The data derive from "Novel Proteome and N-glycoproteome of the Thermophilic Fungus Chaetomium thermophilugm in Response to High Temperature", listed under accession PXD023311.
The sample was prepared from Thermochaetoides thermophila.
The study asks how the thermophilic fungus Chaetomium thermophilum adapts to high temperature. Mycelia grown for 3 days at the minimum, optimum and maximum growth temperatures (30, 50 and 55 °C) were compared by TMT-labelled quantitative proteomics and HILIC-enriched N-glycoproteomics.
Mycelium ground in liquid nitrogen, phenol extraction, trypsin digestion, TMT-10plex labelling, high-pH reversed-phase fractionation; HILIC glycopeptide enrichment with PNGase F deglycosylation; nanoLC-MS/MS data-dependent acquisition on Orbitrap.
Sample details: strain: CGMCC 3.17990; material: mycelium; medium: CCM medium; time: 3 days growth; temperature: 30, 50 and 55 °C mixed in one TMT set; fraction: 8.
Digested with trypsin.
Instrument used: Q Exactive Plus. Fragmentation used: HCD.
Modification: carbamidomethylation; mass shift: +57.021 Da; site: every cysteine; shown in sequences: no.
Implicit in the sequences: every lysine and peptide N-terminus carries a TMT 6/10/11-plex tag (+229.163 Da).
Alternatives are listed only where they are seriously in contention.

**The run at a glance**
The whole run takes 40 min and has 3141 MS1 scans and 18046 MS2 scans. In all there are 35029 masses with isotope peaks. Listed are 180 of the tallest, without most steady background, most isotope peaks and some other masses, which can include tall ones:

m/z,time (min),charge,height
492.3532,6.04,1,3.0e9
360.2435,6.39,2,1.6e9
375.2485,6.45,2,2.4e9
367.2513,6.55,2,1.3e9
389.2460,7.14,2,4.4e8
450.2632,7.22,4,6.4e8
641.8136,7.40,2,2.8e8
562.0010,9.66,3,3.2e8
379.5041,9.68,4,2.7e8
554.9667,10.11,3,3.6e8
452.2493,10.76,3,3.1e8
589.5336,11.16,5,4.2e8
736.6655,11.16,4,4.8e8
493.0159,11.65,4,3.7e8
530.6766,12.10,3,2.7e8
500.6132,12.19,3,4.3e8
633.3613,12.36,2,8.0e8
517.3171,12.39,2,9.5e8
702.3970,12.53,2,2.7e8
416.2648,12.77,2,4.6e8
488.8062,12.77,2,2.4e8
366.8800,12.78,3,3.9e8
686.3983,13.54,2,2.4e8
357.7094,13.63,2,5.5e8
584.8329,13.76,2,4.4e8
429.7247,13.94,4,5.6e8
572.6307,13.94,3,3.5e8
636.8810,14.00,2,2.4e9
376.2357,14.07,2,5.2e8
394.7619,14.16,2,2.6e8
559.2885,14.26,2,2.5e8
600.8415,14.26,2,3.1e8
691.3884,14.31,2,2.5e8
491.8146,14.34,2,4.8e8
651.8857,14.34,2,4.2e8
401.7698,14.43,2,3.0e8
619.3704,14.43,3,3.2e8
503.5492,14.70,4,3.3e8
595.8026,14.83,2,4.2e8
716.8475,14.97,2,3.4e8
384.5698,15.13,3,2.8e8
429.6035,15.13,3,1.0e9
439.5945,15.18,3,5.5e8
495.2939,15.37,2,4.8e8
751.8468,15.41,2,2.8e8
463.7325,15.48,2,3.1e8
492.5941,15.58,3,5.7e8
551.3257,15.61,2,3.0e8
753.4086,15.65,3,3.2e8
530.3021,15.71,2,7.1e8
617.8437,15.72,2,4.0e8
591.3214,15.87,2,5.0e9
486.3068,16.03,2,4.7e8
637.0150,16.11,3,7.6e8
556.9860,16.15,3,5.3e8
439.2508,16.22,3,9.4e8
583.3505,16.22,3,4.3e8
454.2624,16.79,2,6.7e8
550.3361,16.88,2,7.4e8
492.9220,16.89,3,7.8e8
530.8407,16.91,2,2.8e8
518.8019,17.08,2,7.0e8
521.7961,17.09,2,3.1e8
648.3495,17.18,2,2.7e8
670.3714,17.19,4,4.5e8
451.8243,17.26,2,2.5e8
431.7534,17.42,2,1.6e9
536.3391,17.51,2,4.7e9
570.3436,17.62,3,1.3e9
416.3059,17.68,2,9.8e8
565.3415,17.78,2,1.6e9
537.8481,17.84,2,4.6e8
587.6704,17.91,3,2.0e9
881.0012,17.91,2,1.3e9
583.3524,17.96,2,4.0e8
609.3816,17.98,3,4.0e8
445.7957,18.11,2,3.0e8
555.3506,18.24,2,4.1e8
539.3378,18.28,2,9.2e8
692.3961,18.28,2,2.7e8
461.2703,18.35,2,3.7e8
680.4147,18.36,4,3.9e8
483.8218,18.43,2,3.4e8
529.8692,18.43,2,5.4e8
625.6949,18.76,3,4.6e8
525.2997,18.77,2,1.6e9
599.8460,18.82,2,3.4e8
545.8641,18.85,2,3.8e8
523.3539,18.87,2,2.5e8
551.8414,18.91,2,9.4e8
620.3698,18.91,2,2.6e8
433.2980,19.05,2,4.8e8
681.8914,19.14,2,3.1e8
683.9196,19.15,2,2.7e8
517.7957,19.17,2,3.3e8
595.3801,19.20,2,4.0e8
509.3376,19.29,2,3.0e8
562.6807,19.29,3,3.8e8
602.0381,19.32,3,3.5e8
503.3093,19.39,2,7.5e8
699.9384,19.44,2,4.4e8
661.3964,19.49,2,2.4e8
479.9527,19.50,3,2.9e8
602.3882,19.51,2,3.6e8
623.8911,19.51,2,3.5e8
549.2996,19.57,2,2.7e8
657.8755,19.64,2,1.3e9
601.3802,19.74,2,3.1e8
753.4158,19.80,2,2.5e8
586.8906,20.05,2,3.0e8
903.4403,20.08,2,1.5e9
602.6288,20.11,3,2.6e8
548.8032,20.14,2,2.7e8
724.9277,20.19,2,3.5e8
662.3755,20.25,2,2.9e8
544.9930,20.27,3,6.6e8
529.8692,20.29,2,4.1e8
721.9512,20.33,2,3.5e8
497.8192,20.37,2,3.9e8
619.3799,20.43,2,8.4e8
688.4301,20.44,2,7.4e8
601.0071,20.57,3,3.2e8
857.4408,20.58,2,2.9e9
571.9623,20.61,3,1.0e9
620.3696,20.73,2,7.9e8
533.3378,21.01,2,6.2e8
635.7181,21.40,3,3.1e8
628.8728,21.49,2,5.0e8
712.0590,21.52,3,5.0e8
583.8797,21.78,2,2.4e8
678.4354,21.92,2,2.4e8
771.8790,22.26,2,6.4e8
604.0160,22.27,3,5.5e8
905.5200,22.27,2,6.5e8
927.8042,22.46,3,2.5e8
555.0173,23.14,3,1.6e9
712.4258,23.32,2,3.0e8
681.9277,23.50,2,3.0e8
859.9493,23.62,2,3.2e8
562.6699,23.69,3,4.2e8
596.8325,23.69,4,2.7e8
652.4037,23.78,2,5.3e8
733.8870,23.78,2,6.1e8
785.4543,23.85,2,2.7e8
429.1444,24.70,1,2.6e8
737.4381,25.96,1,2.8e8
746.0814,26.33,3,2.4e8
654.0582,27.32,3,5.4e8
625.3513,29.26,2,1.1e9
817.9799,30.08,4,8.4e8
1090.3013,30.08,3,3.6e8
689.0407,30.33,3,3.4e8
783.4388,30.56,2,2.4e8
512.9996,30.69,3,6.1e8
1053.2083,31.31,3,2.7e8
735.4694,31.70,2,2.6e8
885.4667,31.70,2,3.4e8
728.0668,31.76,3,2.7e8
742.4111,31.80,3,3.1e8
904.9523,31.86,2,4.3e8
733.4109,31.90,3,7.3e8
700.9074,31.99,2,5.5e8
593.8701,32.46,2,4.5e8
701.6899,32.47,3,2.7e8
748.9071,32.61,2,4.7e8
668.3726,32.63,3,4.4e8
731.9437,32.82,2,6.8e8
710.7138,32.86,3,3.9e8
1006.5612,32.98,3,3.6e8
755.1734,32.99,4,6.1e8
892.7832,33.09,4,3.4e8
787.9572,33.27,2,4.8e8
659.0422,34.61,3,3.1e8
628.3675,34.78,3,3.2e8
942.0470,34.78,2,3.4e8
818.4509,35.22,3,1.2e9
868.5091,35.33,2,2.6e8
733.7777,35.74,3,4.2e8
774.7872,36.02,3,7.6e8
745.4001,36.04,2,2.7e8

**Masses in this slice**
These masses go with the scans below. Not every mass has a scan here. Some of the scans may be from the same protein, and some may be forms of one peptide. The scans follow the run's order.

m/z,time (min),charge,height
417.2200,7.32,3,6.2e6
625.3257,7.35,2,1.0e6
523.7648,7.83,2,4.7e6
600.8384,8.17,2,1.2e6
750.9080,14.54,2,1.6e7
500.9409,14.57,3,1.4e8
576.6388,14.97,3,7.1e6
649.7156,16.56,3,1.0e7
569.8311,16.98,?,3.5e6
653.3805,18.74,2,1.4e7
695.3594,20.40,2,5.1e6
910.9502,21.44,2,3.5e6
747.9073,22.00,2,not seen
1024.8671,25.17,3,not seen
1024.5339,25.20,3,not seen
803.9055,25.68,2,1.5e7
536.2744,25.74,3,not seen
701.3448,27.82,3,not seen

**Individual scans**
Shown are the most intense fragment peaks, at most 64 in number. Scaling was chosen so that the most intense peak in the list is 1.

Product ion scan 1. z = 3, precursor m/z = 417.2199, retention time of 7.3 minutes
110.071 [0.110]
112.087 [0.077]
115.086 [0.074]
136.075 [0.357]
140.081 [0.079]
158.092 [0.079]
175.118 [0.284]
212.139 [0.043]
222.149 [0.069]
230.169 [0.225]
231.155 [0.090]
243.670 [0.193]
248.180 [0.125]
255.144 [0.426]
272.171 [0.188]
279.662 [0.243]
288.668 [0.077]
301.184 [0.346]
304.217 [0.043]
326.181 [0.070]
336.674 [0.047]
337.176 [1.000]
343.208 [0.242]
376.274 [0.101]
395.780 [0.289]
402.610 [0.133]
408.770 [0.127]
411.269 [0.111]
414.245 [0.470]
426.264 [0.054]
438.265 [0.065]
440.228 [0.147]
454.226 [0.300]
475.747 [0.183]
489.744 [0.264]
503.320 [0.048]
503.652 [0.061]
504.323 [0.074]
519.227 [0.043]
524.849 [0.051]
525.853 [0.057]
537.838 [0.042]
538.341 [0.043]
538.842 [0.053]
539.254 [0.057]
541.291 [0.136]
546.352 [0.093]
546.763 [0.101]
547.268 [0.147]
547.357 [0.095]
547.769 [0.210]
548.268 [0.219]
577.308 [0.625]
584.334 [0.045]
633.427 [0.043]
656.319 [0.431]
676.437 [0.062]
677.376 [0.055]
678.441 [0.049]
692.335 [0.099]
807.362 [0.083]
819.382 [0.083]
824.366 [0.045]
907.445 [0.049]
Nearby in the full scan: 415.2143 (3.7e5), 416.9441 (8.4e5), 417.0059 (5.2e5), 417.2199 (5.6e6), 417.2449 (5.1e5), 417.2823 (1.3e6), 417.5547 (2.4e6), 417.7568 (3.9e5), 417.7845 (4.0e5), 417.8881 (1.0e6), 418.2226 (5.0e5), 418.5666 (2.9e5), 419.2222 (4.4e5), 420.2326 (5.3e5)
Ranking:
- GRDDYAAPR [0.99]
Marked peaks:
y1	175.118
y2	272.171
y3	343.208
y4	414.245
y5	577.308
y6	692.335
y7	807.362
b2^2	222.149
b3^2	279.662
b4^2	337.176
b6	907.445
b6^2	454.226
b7^2	489.744
y1-17	158.092
y2-17	255.144
y3-17	326.181
b2-17	426.264
b3-17	541.291
b4-17	656.319
b5-17	819.382
immonium R-17	112.087
immonium Y	136.075
cleaved tag	230.169

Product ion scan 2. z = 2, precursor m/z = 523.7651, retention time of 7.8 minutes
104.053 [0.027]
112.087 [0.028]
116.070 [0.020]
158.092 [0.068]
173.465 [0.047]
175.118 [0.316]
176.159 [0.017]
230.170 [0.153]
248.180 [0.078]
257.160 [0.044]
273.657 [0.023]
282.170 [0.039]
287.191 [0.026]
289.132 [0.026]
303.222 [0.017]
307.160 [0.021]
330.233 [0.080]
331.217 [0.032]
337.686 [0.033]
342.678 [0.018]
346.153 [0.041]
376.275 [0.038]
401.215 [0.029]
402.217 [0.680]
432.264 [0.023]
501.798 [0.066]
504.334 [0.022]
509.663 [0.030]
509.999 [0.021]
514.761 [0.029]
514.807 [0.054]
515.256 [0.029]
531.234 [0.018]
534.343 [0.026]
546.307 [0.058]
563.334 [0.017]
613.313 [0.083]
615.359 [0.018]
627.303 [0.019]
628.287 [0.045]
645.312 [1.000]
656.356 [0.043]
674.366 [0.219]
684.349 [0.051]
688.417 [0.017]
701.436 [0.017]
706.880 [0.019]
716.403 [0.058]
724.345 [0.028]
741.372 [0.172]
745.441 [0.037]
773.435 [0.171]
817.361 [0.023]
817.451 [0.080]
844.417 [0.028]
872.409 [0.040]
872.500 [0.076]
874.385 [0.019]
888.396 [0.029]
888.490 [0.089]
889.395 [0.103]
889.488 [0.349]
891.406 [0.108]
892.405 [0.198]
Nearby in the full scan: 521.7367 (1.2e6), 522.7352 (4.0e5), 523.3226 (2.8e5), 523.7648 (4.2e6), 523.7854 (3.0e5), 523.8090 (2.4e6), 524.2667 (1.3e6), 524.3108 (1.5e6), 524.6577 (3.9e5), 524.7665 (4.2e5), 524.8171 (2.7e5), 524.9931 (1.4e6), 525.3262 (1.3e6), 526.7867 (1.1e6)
Ranking:
- GDPNAGMR [0.99]
Marked peaks:
y1	175.118
y6	645.312
b1	287.191
b2	402.217
b4	613.313
b5	684.349
b6	741.372
b7	872.409
y1-17	158.092
y2-17	289.132
y3-17	346.153
y5-17	531.234
y6-17	628.287
b6-17	724.345
a5	656.356
a7	844.417
parent-18^2	514.761
parent-17^2	515.256
immonium M	104.053
immonium R-17	112.087
cleaved tag	230.170
Another precursor seems to contribute: TTNQVVR (2+, m/z 523.81): b2 432.264, b3 546.307, y5 615.359, b4 674.366, y6 716.403, b5 773.435, b6 872.500

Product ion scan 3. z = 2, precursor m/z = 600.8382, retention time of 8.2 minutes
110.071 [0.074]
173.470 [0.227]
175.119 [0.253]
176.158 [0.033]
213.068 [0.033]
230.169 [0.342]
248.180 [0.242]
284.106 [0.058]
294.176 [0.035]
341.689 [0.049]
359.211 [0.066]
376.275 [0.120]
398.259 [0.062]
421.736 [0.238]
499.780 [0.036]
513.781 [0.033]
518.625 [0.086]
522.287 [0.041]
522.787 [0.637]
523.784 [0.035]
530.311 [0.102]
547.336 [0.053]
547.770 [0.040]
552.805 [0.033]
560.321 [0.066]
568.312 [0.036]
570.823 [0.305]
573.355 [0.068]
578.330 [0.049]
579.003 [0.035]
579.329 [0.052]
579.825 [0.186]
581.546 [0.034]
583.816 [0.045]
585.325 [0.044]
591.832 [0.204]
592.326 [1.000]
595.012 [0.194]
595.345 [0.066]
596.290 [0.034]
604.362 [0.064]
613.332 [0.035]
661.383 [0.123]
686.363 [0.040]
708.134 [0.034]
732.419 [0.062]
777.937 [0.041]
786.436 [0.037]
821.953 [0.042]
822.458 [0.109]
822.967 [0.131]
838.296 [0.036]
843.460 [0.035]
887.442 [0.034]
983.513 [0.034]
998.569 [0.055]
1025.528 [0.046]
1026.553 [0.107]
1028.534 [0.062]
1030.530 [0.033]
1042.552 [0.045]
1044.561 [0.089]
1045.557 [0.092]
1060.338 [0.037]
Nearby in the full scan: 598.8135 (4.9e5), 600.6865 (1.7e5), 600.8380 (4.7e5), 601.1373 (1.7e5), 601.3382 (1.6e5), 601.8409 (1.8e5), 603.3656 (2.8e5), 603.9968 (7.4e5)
Ranking: unidentified

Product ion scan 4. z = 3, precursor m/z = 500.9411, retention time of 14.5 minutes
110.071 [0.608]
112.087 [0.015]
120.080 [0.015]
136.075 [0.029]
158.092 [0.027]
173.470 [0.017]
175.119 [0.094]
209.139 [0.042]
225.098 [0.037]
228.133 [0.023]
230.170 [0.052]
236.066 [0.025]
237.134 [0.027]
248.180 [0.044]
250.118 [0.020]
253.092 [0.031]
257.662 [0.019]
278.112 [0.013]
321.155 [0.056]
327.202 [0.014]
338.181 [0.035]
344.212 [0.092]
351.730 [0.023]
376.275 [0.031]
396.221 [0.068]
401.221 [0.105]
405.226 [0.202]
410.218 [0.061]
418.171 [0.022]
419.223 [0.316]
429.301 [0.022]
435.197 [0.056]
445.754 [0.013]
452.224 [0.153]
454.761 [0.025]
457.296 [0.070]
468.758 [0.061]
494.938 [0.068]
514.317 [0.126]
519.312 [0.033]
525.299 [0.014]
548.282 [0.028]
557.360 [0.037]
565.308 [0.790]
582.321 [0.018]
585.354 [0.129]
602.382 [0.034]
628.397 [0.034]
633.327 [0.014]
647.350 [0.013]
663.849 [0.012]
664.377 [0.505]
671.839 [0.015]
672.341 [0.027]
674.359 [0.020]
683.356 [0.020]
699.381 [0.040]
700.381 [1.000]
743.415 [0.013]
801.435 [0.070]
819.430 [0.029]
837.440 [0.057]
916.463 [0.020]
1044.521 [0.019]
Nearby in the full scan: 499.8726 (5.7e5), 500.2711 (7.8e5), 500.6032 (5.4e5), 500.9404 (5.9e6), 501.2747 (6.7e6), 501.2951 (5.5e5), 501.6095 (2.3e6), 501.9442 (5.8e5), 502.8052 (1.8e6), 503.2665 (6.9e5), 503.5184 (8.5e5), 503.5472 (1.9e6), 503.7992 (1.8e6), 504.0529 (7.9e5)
Ranking:
- NLGADHVINYR [0.99]
Marked peaks:
y1	175.119
y2	338.181
y3	452.224
y4	565.308
y5	664.377
y6	801.435
y6^2	401.221
y7	916.463
y9	1044.521
b1	344.212
b2	457.296
b3	514.317
b4	585.354
b5	700.381
b6	837.440
b6^2	419.223
b7^2	468.758
b8^2	525.299
b9^2	582.321
b10^2	663.849
y1-17	158.092
y2-17	321.155
y3-17	435.197
y4-17	548.282
y5-17	647.350
b5-17	683.356
b6-18	819.430
b6-18^2	410.218
a2	429.301
a4	557.360
parent-18^3	494.938
internal HV-28	209.139
internal DH-28	225.098
internal IN	228.133
internal HV	237.134
internal NY-28	250.118
internal DH	253.092
internal NY	278.112
internal VIN	327.202
immonium H	110.071
immonium R-17	112.087
immonium Y	136.075
cleaved tag	230.170

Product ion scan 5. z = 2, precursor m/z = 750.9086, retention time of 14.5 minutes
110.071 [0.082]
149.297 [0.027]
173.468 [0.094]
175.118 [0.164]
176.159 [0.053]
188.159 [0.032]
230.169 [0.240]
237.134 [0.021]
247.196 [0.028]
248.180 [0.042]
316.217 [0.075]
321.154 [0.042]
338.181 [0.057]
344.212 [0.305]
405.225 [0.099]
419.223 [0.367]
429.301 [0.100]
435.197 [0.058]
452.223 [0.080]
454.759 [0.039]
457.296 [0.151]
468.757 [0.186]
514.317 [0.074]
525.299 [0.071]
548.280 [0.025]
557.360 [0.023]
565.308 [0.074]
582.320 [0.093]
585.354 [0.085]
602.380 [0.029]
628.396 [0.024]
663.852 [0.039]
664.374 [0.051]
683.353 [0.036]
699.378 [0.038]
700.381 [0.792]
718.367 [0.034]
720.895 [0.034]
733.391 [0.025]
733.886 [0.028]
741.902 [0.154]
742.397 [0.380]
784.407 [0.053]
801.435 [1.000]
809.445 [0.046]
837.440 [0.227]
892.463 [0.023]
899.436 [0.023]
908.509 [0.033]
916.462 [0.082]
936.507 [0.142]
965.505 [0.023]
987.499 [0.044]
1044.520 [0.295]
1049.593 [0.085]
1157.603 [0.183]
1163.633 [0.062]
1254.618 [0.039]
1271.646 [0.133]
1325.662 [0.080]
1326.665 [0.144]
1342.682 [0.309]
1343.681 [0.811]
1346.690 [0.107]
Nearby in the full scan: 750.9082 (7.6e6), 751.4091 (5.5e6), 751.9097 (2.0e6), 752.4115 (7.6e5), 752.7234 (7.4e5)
The same neutral mass as scan 4, in a different charge state and at about the same time. Shared peaks include that scan's y1, y2, y3, y4, y5, y6, y7 and y9.
Ranking:
- NLGADHVINYR [0.99]
Marked peaks:
y1	175.118
y2	338.181
y3	452.223
y4	565.308
y5	664.374
y6	801.435
y7	916.462
y8	987.499
y9	1044.520
y10	1157.603
b1	344.212
b2	457.296
b3	514.317
b4	585.354
b5	700.381
b6	837.440
b6^2	419.223
b7	936.507
b7^2	468.757
b8	1049.593
b8^2	525.299
b9	1163.633
b9^2	582.320
b10^2	663.852
y2-17	321.154
y3-17	435.197
y4-17	548.280
y6-17	784.407
y7-17	899.436
b5-17	683.353
a1	316.217
a2	429.301
a4	557.360
a6	809.445
a7	908.509
parent-18^2	741.902
parent-17^2	742.397
internal HV	237.134
immonium H	110.071
cleaved tag	230.169

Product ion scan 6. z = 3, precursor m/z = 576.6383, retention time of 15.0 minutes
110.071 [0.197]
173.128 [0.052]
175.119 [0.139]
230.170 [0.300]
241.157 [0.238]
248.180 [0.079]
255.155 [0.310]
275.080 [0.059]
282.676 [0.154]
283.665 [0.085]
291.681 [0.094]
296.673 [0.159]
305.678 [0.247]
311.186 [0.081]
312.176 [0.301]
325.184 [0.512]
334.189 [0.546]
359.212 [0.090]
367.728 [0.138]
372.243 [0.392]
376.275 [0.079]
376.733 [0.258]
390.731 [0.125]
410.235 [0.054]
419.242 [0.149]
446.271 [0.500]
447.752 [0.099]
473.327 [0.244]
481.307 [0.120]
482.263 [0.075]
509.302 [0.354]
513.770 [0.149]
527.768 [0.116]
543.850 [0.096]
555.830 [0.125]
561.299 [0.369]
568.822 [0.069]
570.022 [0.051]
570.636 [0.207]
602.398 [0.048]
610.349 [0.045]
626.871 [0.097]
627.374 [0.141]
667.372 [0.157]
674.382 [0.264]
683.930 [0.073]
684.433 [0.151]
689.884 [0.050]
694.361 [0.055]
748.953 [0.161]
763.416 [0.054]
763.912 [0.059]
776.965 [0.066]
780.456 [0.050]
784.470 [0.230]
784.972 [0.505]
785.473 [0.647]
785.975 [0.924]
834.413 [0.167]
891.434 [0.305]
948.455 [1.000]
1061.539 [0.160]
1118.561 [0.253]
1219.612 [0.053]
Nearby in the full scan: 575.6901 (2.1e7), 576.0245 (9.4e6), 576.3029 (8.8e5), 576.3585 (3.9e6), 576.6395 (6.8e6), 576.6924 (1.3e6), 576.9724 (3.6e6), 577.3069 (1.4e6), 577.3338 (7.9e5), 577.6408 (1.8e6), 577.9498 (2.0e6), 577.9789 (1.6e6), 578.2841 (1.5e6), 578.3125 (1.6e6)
Ranking:
- AAHTGLGGCIDGTLR [0.99]
Marked peaks:
y1	175.119
y4	446.271
y5	561.299
y6	674.382
y7	834.413
y8	891.434
y9	948.455
y10	1061.539
y11	1118.561
y12	1219.612
b2	372.243
b3	509.302
b3^2	255.155
b4	610.349
b4^2	305.678
b5	667.372
b5^2	334.189
b6	780.456
b6^2	390.731
b7^2	419.242
b8^2	447.752
b9^2	527.768
b4-18^2	296.673
b5-18^2	325.184
b7-18^2	410.235
a3	481.307
parent-18^3	570.636
internal GGC	275.080
immonium H	110.071
cleaved tag	230.170

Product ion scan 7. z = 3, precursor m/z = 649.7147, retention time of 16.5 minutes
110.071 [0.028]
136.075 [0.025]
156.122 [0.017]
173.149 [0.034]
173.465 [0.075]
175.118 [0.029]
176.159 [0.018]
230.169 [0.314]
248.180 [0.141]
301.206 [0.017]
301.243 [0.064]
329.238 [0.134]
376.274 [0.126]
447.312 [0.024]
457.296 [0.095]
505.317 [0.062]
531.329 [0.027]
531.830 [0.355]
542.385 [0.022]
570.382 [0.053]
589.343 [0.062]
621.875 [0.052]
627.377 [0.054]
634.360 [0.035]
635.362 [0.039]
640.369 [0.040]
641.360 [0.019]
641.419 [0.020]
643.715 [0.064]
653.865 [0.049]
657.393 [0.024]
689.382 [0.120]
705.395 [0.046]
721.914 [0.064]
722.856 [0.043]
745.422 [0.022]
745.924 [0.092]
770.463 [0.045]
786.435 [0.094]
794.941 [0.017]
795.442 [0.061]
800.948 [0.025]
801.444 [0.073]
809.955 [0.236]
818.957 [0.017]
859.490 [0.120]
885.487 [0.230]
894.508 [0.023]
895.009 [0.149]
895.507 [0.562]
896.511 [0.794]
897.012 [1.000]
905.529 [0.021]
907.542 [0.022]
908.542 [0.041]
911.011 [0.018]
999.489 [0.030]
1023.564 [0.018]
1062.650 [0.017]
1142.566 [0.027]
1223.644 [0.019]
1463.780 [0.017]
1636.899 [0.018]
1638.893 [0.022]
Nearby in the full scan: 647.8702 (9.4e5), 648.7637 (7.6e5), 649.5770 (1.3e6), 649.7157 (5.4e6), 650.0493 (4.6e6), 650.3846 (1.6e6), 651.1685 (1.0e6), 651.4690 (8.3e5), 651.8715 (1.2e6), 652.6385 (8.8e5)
Ranking:
- VQIAEDKAEEK [0.99]
Marked peaks:
y1	376.274
y2	505.317
y3	634.360
y4	705.395
y5	1062.650
y5^2	531.830
y6^2	589.343
y7^2	653.865
y8^2	689.382
y9^2	745.924
y10^2	809.955
b1	329.238
b2	457.296
b3	570.382
b4	641.419
b5	770.463
b6	885.487
b7^2	621.875
b8^2	657.393
b9^2	721.914
b10^2	786.435
y10-18^2	800.948
y10-17^2	801.444
a1	301.243
a3	542.385
parent-18^3	643.715
cleaved tag	230.169

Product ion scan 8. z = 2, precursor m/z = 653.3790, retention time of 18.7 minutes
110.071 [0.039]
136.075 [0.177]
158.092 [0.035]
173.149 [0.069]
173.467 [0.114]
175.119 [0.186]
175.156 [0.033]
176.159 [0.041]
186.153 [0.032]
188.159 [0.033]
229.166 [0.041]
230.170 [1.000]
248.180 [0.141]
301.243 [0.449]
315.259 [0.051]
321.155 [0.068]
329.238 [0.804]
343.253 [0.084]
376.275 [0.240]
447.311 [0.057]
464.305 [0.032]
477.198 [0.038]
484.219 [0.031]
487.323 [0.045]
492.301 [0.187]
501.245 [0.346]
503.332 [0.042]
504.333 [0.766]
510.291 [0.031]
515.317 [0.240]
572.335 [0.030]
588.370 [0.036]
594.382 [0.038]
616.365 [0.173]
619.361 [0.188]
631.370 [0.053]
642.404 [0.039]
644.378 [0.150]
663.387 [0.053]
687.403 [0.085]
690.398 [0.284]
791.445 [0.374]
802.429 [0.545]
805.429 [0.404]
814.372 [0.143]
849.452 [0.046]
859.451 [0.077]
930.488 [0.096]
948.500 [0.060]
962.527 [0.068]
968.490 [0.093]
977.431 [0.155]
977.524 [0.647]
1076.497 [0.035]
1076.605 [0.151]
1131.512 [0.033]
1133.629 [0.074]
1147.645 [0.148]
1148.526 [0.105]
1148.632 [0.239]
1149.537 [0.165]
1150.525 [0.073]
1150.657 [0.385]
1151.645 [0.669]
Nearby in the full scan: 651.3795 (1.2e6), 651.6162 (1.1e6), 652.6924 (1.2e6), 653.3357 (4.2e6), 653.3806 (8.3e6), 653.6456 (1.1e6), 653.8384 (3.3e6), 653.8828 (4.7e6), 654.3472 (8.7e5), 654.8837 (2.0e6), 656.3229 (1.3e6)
Ranking:
- VWTADGAK [0.99]
Marked peaks:
y1	376.275
y2	447.311
y3	504.333
y4	619.361
y5	690.398
y6	791.445
y7	977.524
b1	329.238
b2	515.317
b3	616.365
b4	687.403
b5	802.429
b6	859.451
b7	930.488
a1	301.243
a2	487.323
a3	588.370
parent-18^2	644.378
cleaved tag	230.170
Another precursor seems to contribute: VYPTDYYR (2+, m/z 653.34): y1 175.119, b2 492.301, y3 501.245, b5 805.429, y6 814.372, b6 968.490, y7 977.431

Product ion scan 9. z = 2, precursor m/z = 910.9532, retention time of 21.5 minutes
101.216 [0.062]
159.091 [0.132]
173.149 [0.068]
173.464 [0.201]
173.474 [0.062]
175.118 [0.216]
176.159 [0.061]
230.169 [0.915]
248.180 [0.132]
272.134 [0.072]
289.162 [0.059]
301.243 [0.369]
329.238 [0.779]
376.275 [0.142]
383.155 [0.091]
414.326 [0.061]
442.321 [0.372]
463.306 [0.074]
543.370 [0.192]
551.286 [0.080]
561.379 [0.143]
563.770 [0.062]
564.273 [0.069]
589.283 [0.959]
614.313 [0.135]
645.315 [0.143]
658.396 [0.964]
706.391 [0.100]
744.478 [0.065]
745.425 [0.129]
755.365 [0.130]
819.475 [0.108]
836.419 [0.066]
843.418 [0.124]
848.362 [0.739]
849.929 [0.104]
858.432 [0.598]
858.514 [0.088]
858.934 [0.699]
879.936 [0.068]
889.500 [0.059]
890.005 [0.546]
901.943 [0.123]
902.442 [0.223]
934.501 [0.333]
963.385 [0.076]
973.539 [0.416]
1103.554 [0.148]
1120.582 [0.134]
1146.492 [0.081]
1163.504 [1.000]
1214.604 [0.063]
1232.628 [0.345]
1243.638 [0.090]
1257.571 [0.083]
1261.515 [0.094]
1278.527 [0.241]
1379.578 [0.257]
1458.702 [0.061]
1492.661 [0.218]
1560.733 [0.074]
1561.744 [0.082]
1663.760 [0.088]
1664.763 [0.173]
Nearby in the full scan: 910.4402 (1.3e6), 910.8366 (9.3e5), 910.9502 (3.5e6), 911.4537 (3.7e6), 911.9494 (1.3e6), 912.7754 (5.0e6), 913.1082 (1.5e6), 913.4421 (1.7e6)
Ranking:
- VITN(+0.98)SIDSGDWNNR [0.99]
Marked peaks:
y1	175.118
y2	289.162
y4	589.283
y7	848.362
y8	963.385
y10	1163.504
y11	1278.527
y12	1379.578
y13	1492.661
b1	329.238
b2	442.321
b3	543.370
b4	658.396
b5	745.425
b6	858.514
b7	973.539
b10	1232.628
y2-17	272.134
y11-17	1261.515
b10-18	1214.604
a1	301.243
a2	414.326
parent-18^2	901.943
parent-17^2	902.442
immonium W	159.091
cleaved tag	230.169

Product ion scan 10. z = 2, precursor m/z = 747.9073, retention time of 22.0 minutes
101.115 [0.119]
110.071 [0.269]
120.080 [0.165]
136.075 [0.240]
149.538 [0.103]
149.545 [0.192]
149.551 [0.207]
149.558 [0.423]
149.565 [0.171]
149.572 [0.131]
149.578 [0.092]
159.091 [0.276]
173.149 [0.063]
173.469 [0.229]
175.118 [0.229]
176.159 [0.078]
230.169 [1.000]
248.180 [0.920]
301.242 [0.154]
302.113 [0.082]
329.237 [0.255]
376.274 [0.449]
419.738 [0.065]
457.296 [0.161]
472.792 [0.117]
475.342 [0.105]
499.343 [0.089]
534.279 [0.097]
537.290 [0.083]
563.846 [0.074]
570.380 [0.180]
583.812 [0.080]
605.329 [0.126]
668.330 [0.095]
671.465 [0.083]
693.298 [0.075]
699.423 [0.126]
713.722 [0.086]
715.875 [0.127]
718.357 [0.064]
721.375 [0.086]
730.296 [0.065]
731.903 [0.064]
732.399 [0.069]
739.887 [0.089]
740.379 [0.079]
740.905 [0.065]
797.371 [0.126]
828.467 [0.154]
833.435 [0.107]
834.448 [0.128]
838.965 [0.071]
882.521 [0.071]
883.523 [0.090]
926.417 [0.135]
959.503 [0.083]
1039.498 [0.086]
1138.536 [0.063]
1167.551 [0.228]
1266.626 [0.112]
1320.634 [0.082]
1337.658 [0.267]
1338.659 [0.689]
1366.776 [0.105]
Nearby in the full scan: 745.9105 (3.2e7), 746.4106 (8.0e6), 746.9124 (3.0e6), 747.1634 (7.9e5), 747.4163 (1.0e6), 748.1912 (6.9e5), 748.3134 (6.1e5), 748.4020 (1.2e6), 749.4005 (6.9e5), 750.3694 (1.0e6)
Ranking:
- VQLEEMCK [0.90]
Marked peaks:
y1	376.274
b1	329.237
b2	457.296
b3	570.380
b4	699.423
b5	828.467
b6	959.503
a1	301.242
cleaved tag	230.169

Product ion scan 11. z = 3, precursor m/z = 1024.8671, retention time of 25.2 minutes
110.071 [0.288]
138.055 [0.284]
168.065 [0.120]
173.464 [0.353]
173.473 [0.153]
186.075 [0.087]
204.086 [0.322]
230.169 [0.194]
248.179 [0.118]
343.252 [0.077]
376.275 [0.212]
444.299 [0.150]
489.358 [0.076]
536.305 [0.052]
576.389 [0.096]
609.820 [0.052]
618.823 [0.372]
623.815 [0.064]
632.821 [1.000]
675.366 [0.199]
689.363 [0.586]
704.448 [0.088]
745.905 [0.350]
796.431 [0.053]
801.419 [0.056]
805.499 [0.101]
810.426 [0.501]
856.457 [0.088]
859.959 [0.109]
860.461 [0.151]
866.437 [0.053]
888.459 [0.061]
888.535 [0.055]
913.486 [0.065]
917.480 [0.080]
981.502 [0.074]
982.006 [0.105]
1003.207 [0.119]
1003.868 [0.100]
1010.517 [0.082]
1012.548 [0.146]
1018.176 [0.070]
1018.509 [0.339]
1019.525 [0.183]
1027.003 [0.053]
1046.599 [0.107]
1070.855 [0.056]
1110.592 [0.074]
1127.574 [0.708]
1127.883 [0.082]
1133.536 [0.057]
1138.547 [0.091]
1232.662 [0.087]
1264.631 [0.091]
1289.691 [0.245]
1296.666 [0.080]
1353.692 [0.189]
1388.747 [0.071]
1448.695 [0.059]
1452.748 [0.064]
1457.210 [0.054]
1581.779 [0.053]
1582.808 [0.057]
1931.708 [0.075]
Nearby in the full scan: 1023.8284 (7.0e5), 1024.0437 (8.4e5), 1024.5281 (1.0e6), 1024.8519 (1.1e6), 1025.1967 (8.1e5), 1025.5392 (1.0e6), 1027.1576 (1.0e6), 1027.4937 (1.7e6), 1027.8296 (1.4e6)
Ranking:
- LTPGEEGVDHIIEVGGEGTM(+15.99)TQSLK isolated at M+1 [0.99]
Marked peaks:
y1	376.275
y2	489.358
y3	576.389
y4	704.448
y5	805.499
y8	1110.592
y10	1296.666
y11	1353.692
y12	1452.748
y13	1581.779
b1	343.252
b2	444.299
b6	856.457
b7	913.486
b8	1012.548
b9	1127.574
b10	1264.631
b10^2	632.821
b11^2	689.363
b12^2	745.905
b13^2	810.426
b14^2	859.959
b17^2	981.502
y6-64	888.535
y8-64	1046.599
y10-64	1232.662
y11-64	1289.691
y12-64	1388.747
b10-18^2	623.815
b13-18^2	801.419
parent-64^3	1003.207
immonium H	110.071
cleaved tag	230.169
b14^2 isotope	860.461
b17^2 isotope	982.006

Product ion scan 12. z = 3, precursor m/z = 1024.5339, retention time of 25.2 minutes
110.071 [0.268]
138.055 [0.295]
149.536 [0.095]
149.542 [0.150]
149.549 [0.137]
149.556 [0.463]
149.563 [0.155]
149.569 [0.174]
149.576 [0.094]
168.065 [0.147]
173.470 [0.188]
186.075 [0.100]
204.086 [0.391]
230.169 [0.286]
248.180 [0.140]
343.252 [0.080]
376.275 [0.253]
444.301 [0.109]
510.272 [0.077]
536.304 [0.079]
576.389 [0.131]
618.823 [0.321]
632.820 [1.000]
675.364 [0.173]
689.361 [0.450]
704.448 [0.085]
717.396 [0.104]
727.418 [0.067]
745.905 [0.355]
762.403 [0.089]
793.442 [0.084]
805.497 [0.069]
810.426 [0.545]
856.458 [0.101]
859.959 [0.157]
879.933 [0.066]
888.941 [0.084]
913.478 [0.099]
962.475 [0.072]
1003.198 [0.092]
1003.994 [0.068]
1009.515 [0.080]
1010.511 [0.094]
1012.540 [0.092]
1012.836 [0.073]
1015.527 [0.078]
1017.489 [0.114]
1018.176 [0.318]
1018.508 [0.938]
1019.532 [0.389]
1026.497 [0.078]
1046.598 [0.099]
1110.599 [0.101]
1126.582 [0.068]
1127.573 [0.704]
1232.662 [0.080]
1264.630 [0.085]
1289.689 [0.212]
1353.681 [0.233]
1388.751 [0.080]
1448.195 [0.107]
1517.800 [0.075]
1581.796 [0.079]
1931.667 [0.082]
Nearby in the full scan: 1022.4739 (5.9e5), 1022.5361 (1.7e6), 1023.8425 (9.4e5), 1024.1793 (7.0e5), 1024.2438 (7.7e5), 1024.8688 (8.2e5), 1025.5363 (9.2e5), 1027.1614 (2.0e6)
Ranking:
- LTPGEEGVDHIIEVGGEGTM(+15.99)TQSLK [0.99]
Marked peaks:
y1	376.275
y3	576.389
y4	704.448
y5	805.497
y8	1110.599
y11	1353.681
y13	1581.796
b1	343.252
b2	444.301
b5	727.418
b6	856.458
b7	913.478
b8	1012.540
b9	1127.573
b10	1264.630
b10^2	632.820
b11^2	689.361
b12^2	745.905
b13^2	810.426
b14^2	859.959
y8-64	1046.598
y10-64	1232.662
y11-64	1289.689
y12-64	1388.751
y13-64	1517.800
parent-64^3	1003.198
immonium H	110.071
cleaved tag	230.169

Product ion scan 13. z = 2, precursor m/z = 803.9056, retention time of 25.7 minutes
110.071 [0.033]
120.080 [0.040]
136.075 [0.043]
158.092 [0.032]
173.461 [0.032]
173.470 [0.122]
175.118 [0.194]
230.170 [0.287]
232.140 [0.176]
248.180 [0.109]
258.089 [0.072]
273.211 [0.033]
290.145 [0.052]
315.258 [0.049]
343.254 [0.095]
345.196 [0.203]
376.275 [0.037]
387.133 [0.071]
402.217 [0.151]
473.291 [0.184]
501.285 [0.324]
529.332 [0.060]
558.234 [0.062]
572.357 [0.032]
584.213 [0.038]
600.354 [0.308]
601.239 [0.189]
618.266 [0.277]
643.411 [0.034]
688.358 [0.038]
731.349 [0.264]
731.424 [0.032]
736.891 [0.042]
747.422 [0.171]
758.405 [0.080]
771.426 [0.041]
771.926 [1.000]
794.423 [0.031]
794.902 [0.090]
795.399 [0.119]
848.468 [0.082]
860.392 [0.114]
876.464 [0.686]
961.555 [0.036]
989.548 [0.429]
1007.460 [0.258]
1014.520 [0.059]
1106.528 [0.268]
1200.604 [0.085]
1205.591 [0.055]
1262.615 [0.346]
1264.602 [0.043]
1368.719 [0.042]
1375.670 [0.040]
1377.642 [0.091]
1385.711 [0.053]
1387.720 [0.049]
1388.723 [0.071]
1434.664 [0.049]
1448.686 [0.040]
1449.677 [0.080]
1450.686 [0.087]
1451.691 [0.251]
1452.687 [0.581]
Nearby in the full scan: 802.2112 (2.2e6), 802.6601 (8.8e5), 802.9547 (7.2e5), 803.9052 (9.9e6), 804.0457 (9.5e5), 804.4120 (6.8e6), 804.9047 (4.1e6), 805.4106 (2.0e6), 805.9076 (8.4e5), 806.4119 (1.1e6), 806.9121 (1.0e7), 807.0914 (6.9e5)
Ranking:
- DGVVFEIPCEGR [0.99]
Marked peaks:
y1	175.118
y2	232.140
y5	618.266
y6	731.349
y7	860.392
y8	1007.460
y9	1106.528
y10	1205.591
y11	1262.615
b1	345.196
b2	402.217
b3	501.285
b4	600.354
b5	747.422
b6	876.464
b7	989.548
b10	1375.670
y1-17	158.092
y5-17	601.239
a3	473.291
a4	572.357
a6	848.468
a7	961.555
parent-18^2	794.902
parent-17^2	795.399
internal PC	258.089
internal PCE	387.133
immonium F	120.080
cleaved tag	230.170

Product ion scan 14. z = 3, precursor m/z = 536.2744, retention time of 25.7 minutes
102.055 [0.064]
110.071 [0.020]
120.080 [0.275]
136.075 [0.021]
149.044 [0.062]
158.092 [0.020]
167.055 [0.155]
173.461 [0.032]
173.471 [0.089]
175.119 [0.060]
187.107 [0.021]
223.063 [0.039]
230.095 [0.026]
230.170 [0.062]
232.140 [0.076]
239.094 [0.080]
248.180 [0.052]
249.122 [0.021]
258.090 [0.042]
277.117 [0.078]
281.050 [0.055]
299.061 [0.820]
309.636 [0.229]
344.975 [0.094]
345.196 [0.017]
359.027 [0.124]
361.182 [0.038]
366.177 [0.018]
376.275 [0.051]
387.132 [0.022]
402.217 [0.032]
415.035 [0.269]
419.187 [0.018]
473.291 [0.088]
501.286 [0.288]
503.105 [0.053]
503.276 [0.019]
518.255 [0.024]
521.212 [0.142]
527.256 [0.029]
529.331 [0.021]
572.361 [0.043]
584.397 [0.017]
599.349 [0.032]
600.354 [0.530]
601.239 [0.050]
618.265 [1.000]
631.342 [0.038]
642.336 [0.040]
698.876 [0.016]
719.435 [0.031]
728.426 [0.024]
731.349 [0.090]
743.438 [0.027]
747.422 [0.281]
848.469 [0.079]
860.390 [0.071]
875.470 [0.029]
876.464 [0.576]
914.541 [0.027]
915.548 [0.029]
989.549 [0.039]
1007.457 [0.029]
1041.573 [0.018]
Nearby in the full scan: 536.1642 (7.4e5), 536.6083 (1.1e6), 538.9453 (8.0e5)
Same neutral mass as scan 13, at another charge and at about the same time. The peaks in common include that scan's b6, b7, y1, y2, y5, y6, y7 and y8.
Ranking:
- DGVVFEIPCEGR [0.99]
Marked peaks:
y1	175.119
y2	232.140
y3	361.182
y4	521.212
y5	618.265
y5^2	309.636
y6	731.349
y6^2	366.177
y7	860.390
y8	1007.457
b1	345.196
b2	402.217
b3	501.286
b4	600.354
b5	747.422
b6	876.464
b7	989.549
y1-17	158.092
y5-17	601.239
a3	473.291
a4	572.361
a6	848.469
internal PC-28	230.095
internal FE-28	249.122
internal PC	258.090
internal FE	277.117
internal PCE	387.132
immonium E	102.055
immonium F	120.080
cleaved tag	230.170

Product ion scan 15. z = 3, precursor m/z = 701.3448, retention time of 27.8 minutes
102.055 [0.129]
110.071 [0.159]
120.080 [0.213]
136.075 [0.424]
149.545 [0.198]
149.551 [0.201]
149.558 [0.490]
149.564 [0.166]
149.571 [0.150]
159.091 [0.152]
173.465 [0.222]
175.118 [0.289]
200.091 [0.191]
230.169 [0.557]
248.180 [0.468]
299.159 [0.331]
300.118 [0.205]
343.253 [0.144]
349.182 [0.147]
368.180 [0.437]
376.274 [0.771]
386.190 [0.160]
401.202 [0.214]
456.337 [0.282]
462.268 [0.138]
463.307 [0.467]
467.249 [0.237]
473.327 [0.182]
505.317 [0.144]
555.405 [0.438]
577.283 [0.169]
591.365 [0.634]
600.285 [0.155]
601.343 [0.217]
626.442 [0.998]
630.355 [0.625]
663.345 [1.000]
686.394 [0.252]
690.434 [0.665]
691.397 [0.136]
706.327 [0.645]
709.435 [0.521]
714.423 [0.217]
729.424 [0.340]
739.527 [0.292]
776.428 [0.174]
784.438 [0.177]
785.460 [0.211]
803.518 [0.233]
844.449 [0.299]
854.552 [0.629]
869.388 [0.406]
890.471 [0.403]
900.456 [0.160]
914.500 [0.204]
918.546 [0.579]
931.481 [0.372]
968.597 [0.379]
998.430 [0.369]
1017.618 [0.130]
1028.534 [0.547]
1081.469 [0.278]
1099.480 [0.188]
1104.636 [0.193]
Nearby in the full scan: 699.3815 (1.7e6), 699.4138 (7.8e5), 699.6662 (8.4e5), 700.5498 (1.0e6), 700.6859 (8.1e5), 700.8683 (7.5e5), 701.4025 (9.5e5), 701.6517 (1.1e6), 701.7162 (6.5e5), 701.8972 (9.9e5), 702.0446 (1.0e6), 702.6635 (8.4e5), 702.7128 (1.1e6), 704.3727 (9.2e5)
Ranking:
- SMEEYETLNIPYEVR [0.98]
Marked peaks:
y1	175.118
y5	663.345
y6	776.428
y7	890.471
b3	577.283
b4	706.327
b5	869.388
b6	998.430
b7	1099.480
b7-18	1081.469
immonium E	102.055
immonium Y	136.075
cleaved tag	230.169

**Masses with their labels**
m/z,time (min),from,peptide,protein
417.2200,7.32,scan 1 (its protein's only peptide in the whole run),GRDDYAAPR,C2H2-type domain-containing protein (G0SBQ9) (rests on one peptide)
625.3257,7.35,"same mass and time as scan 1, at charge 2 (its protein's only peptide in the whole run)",GRDDYAAPR,C2H2-type domain-containing protein (G0SBQ9) (rests on one peptide)
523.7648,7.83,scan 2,GDPNAGMR,"Mannan endo-1,6-alpha-mannosidase (G0S3F2)"
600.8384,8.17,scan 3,unknown,-
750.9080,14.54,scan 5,NLGADHVINYR,Alcohol dehydrogenase-like protein (G0SB93)
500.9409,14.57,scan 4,NLGADHVINYR,Alcohol dehydrogenase-like protein (G0SB93)
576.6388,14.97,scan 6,AAHTGLGGCIDGTLR,Alcohol dehydrogenase-like protein (G0SB93)
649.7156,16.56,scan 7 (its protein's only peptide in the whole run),VQIAEDKAEEK,MICOS complex subunit MIC12 (G0SDJ0) (rests on one peptide)
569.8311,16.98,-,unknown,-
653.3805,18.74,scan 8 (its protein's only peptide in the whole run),VWTADGAK,Nab2-like CCCH zinc finger domain-containing protein (G0SCL7) (rests on one peptide)
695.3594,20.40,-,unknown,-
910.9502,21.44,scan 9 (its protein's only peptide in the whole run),VITN(+0.98)SIDSGDWNNR,Deacetylase-like protein (G0S364) (rests on one peptide)
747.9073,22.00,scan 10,VQLEEMCK,Alcohol dehydrogenase-like protein (G0SB93)
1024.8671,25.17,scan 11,LTPGEEGVDHIIEVGGEGTM(+15.99)TQSLK isolated at M+1,Alcohol dehydrogenase-like protein (G0SB93)
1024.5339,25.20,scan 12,LTPGEEGVDHIIEVGGEGTM(+15.99)TQSLK,Alcohol dehydrogenase-like protein (G0SB93)
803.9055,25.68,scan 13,DGVVFEIPCEGR,"Mannan endo-1,6-alpha-mannosidase (G0S3F2)"
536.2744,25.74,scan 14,DGVVFEIPCEGR,"Mannan endo-1,6-alpha-mannosidase (G0S3F2)"
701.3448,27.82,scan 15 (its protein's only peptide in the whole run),SMEEYETLNIPYEVR,Decapping nuclease (G0SE00) (rests on one peptide)

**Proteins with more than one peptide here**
- Scans 2, 13 and 14: 2 peptides of Mannan endo-1,6-alpha-mannosidase (CTHT_0020800, G0S3F2, Chaetomium thermophilum). These scans cover residues 307-318 and 426-433 of its 474 residues.
- Scans 4, 5, 6, 10, 11 and 12: 4 peptides of Alcohol dehydrogenase-like protein (CTHT_0049370, G0SB93, Chaetomium thermophilum). These scans cover residues 109-123, 209-219, 231-255 and 297-304 of its 346 residues.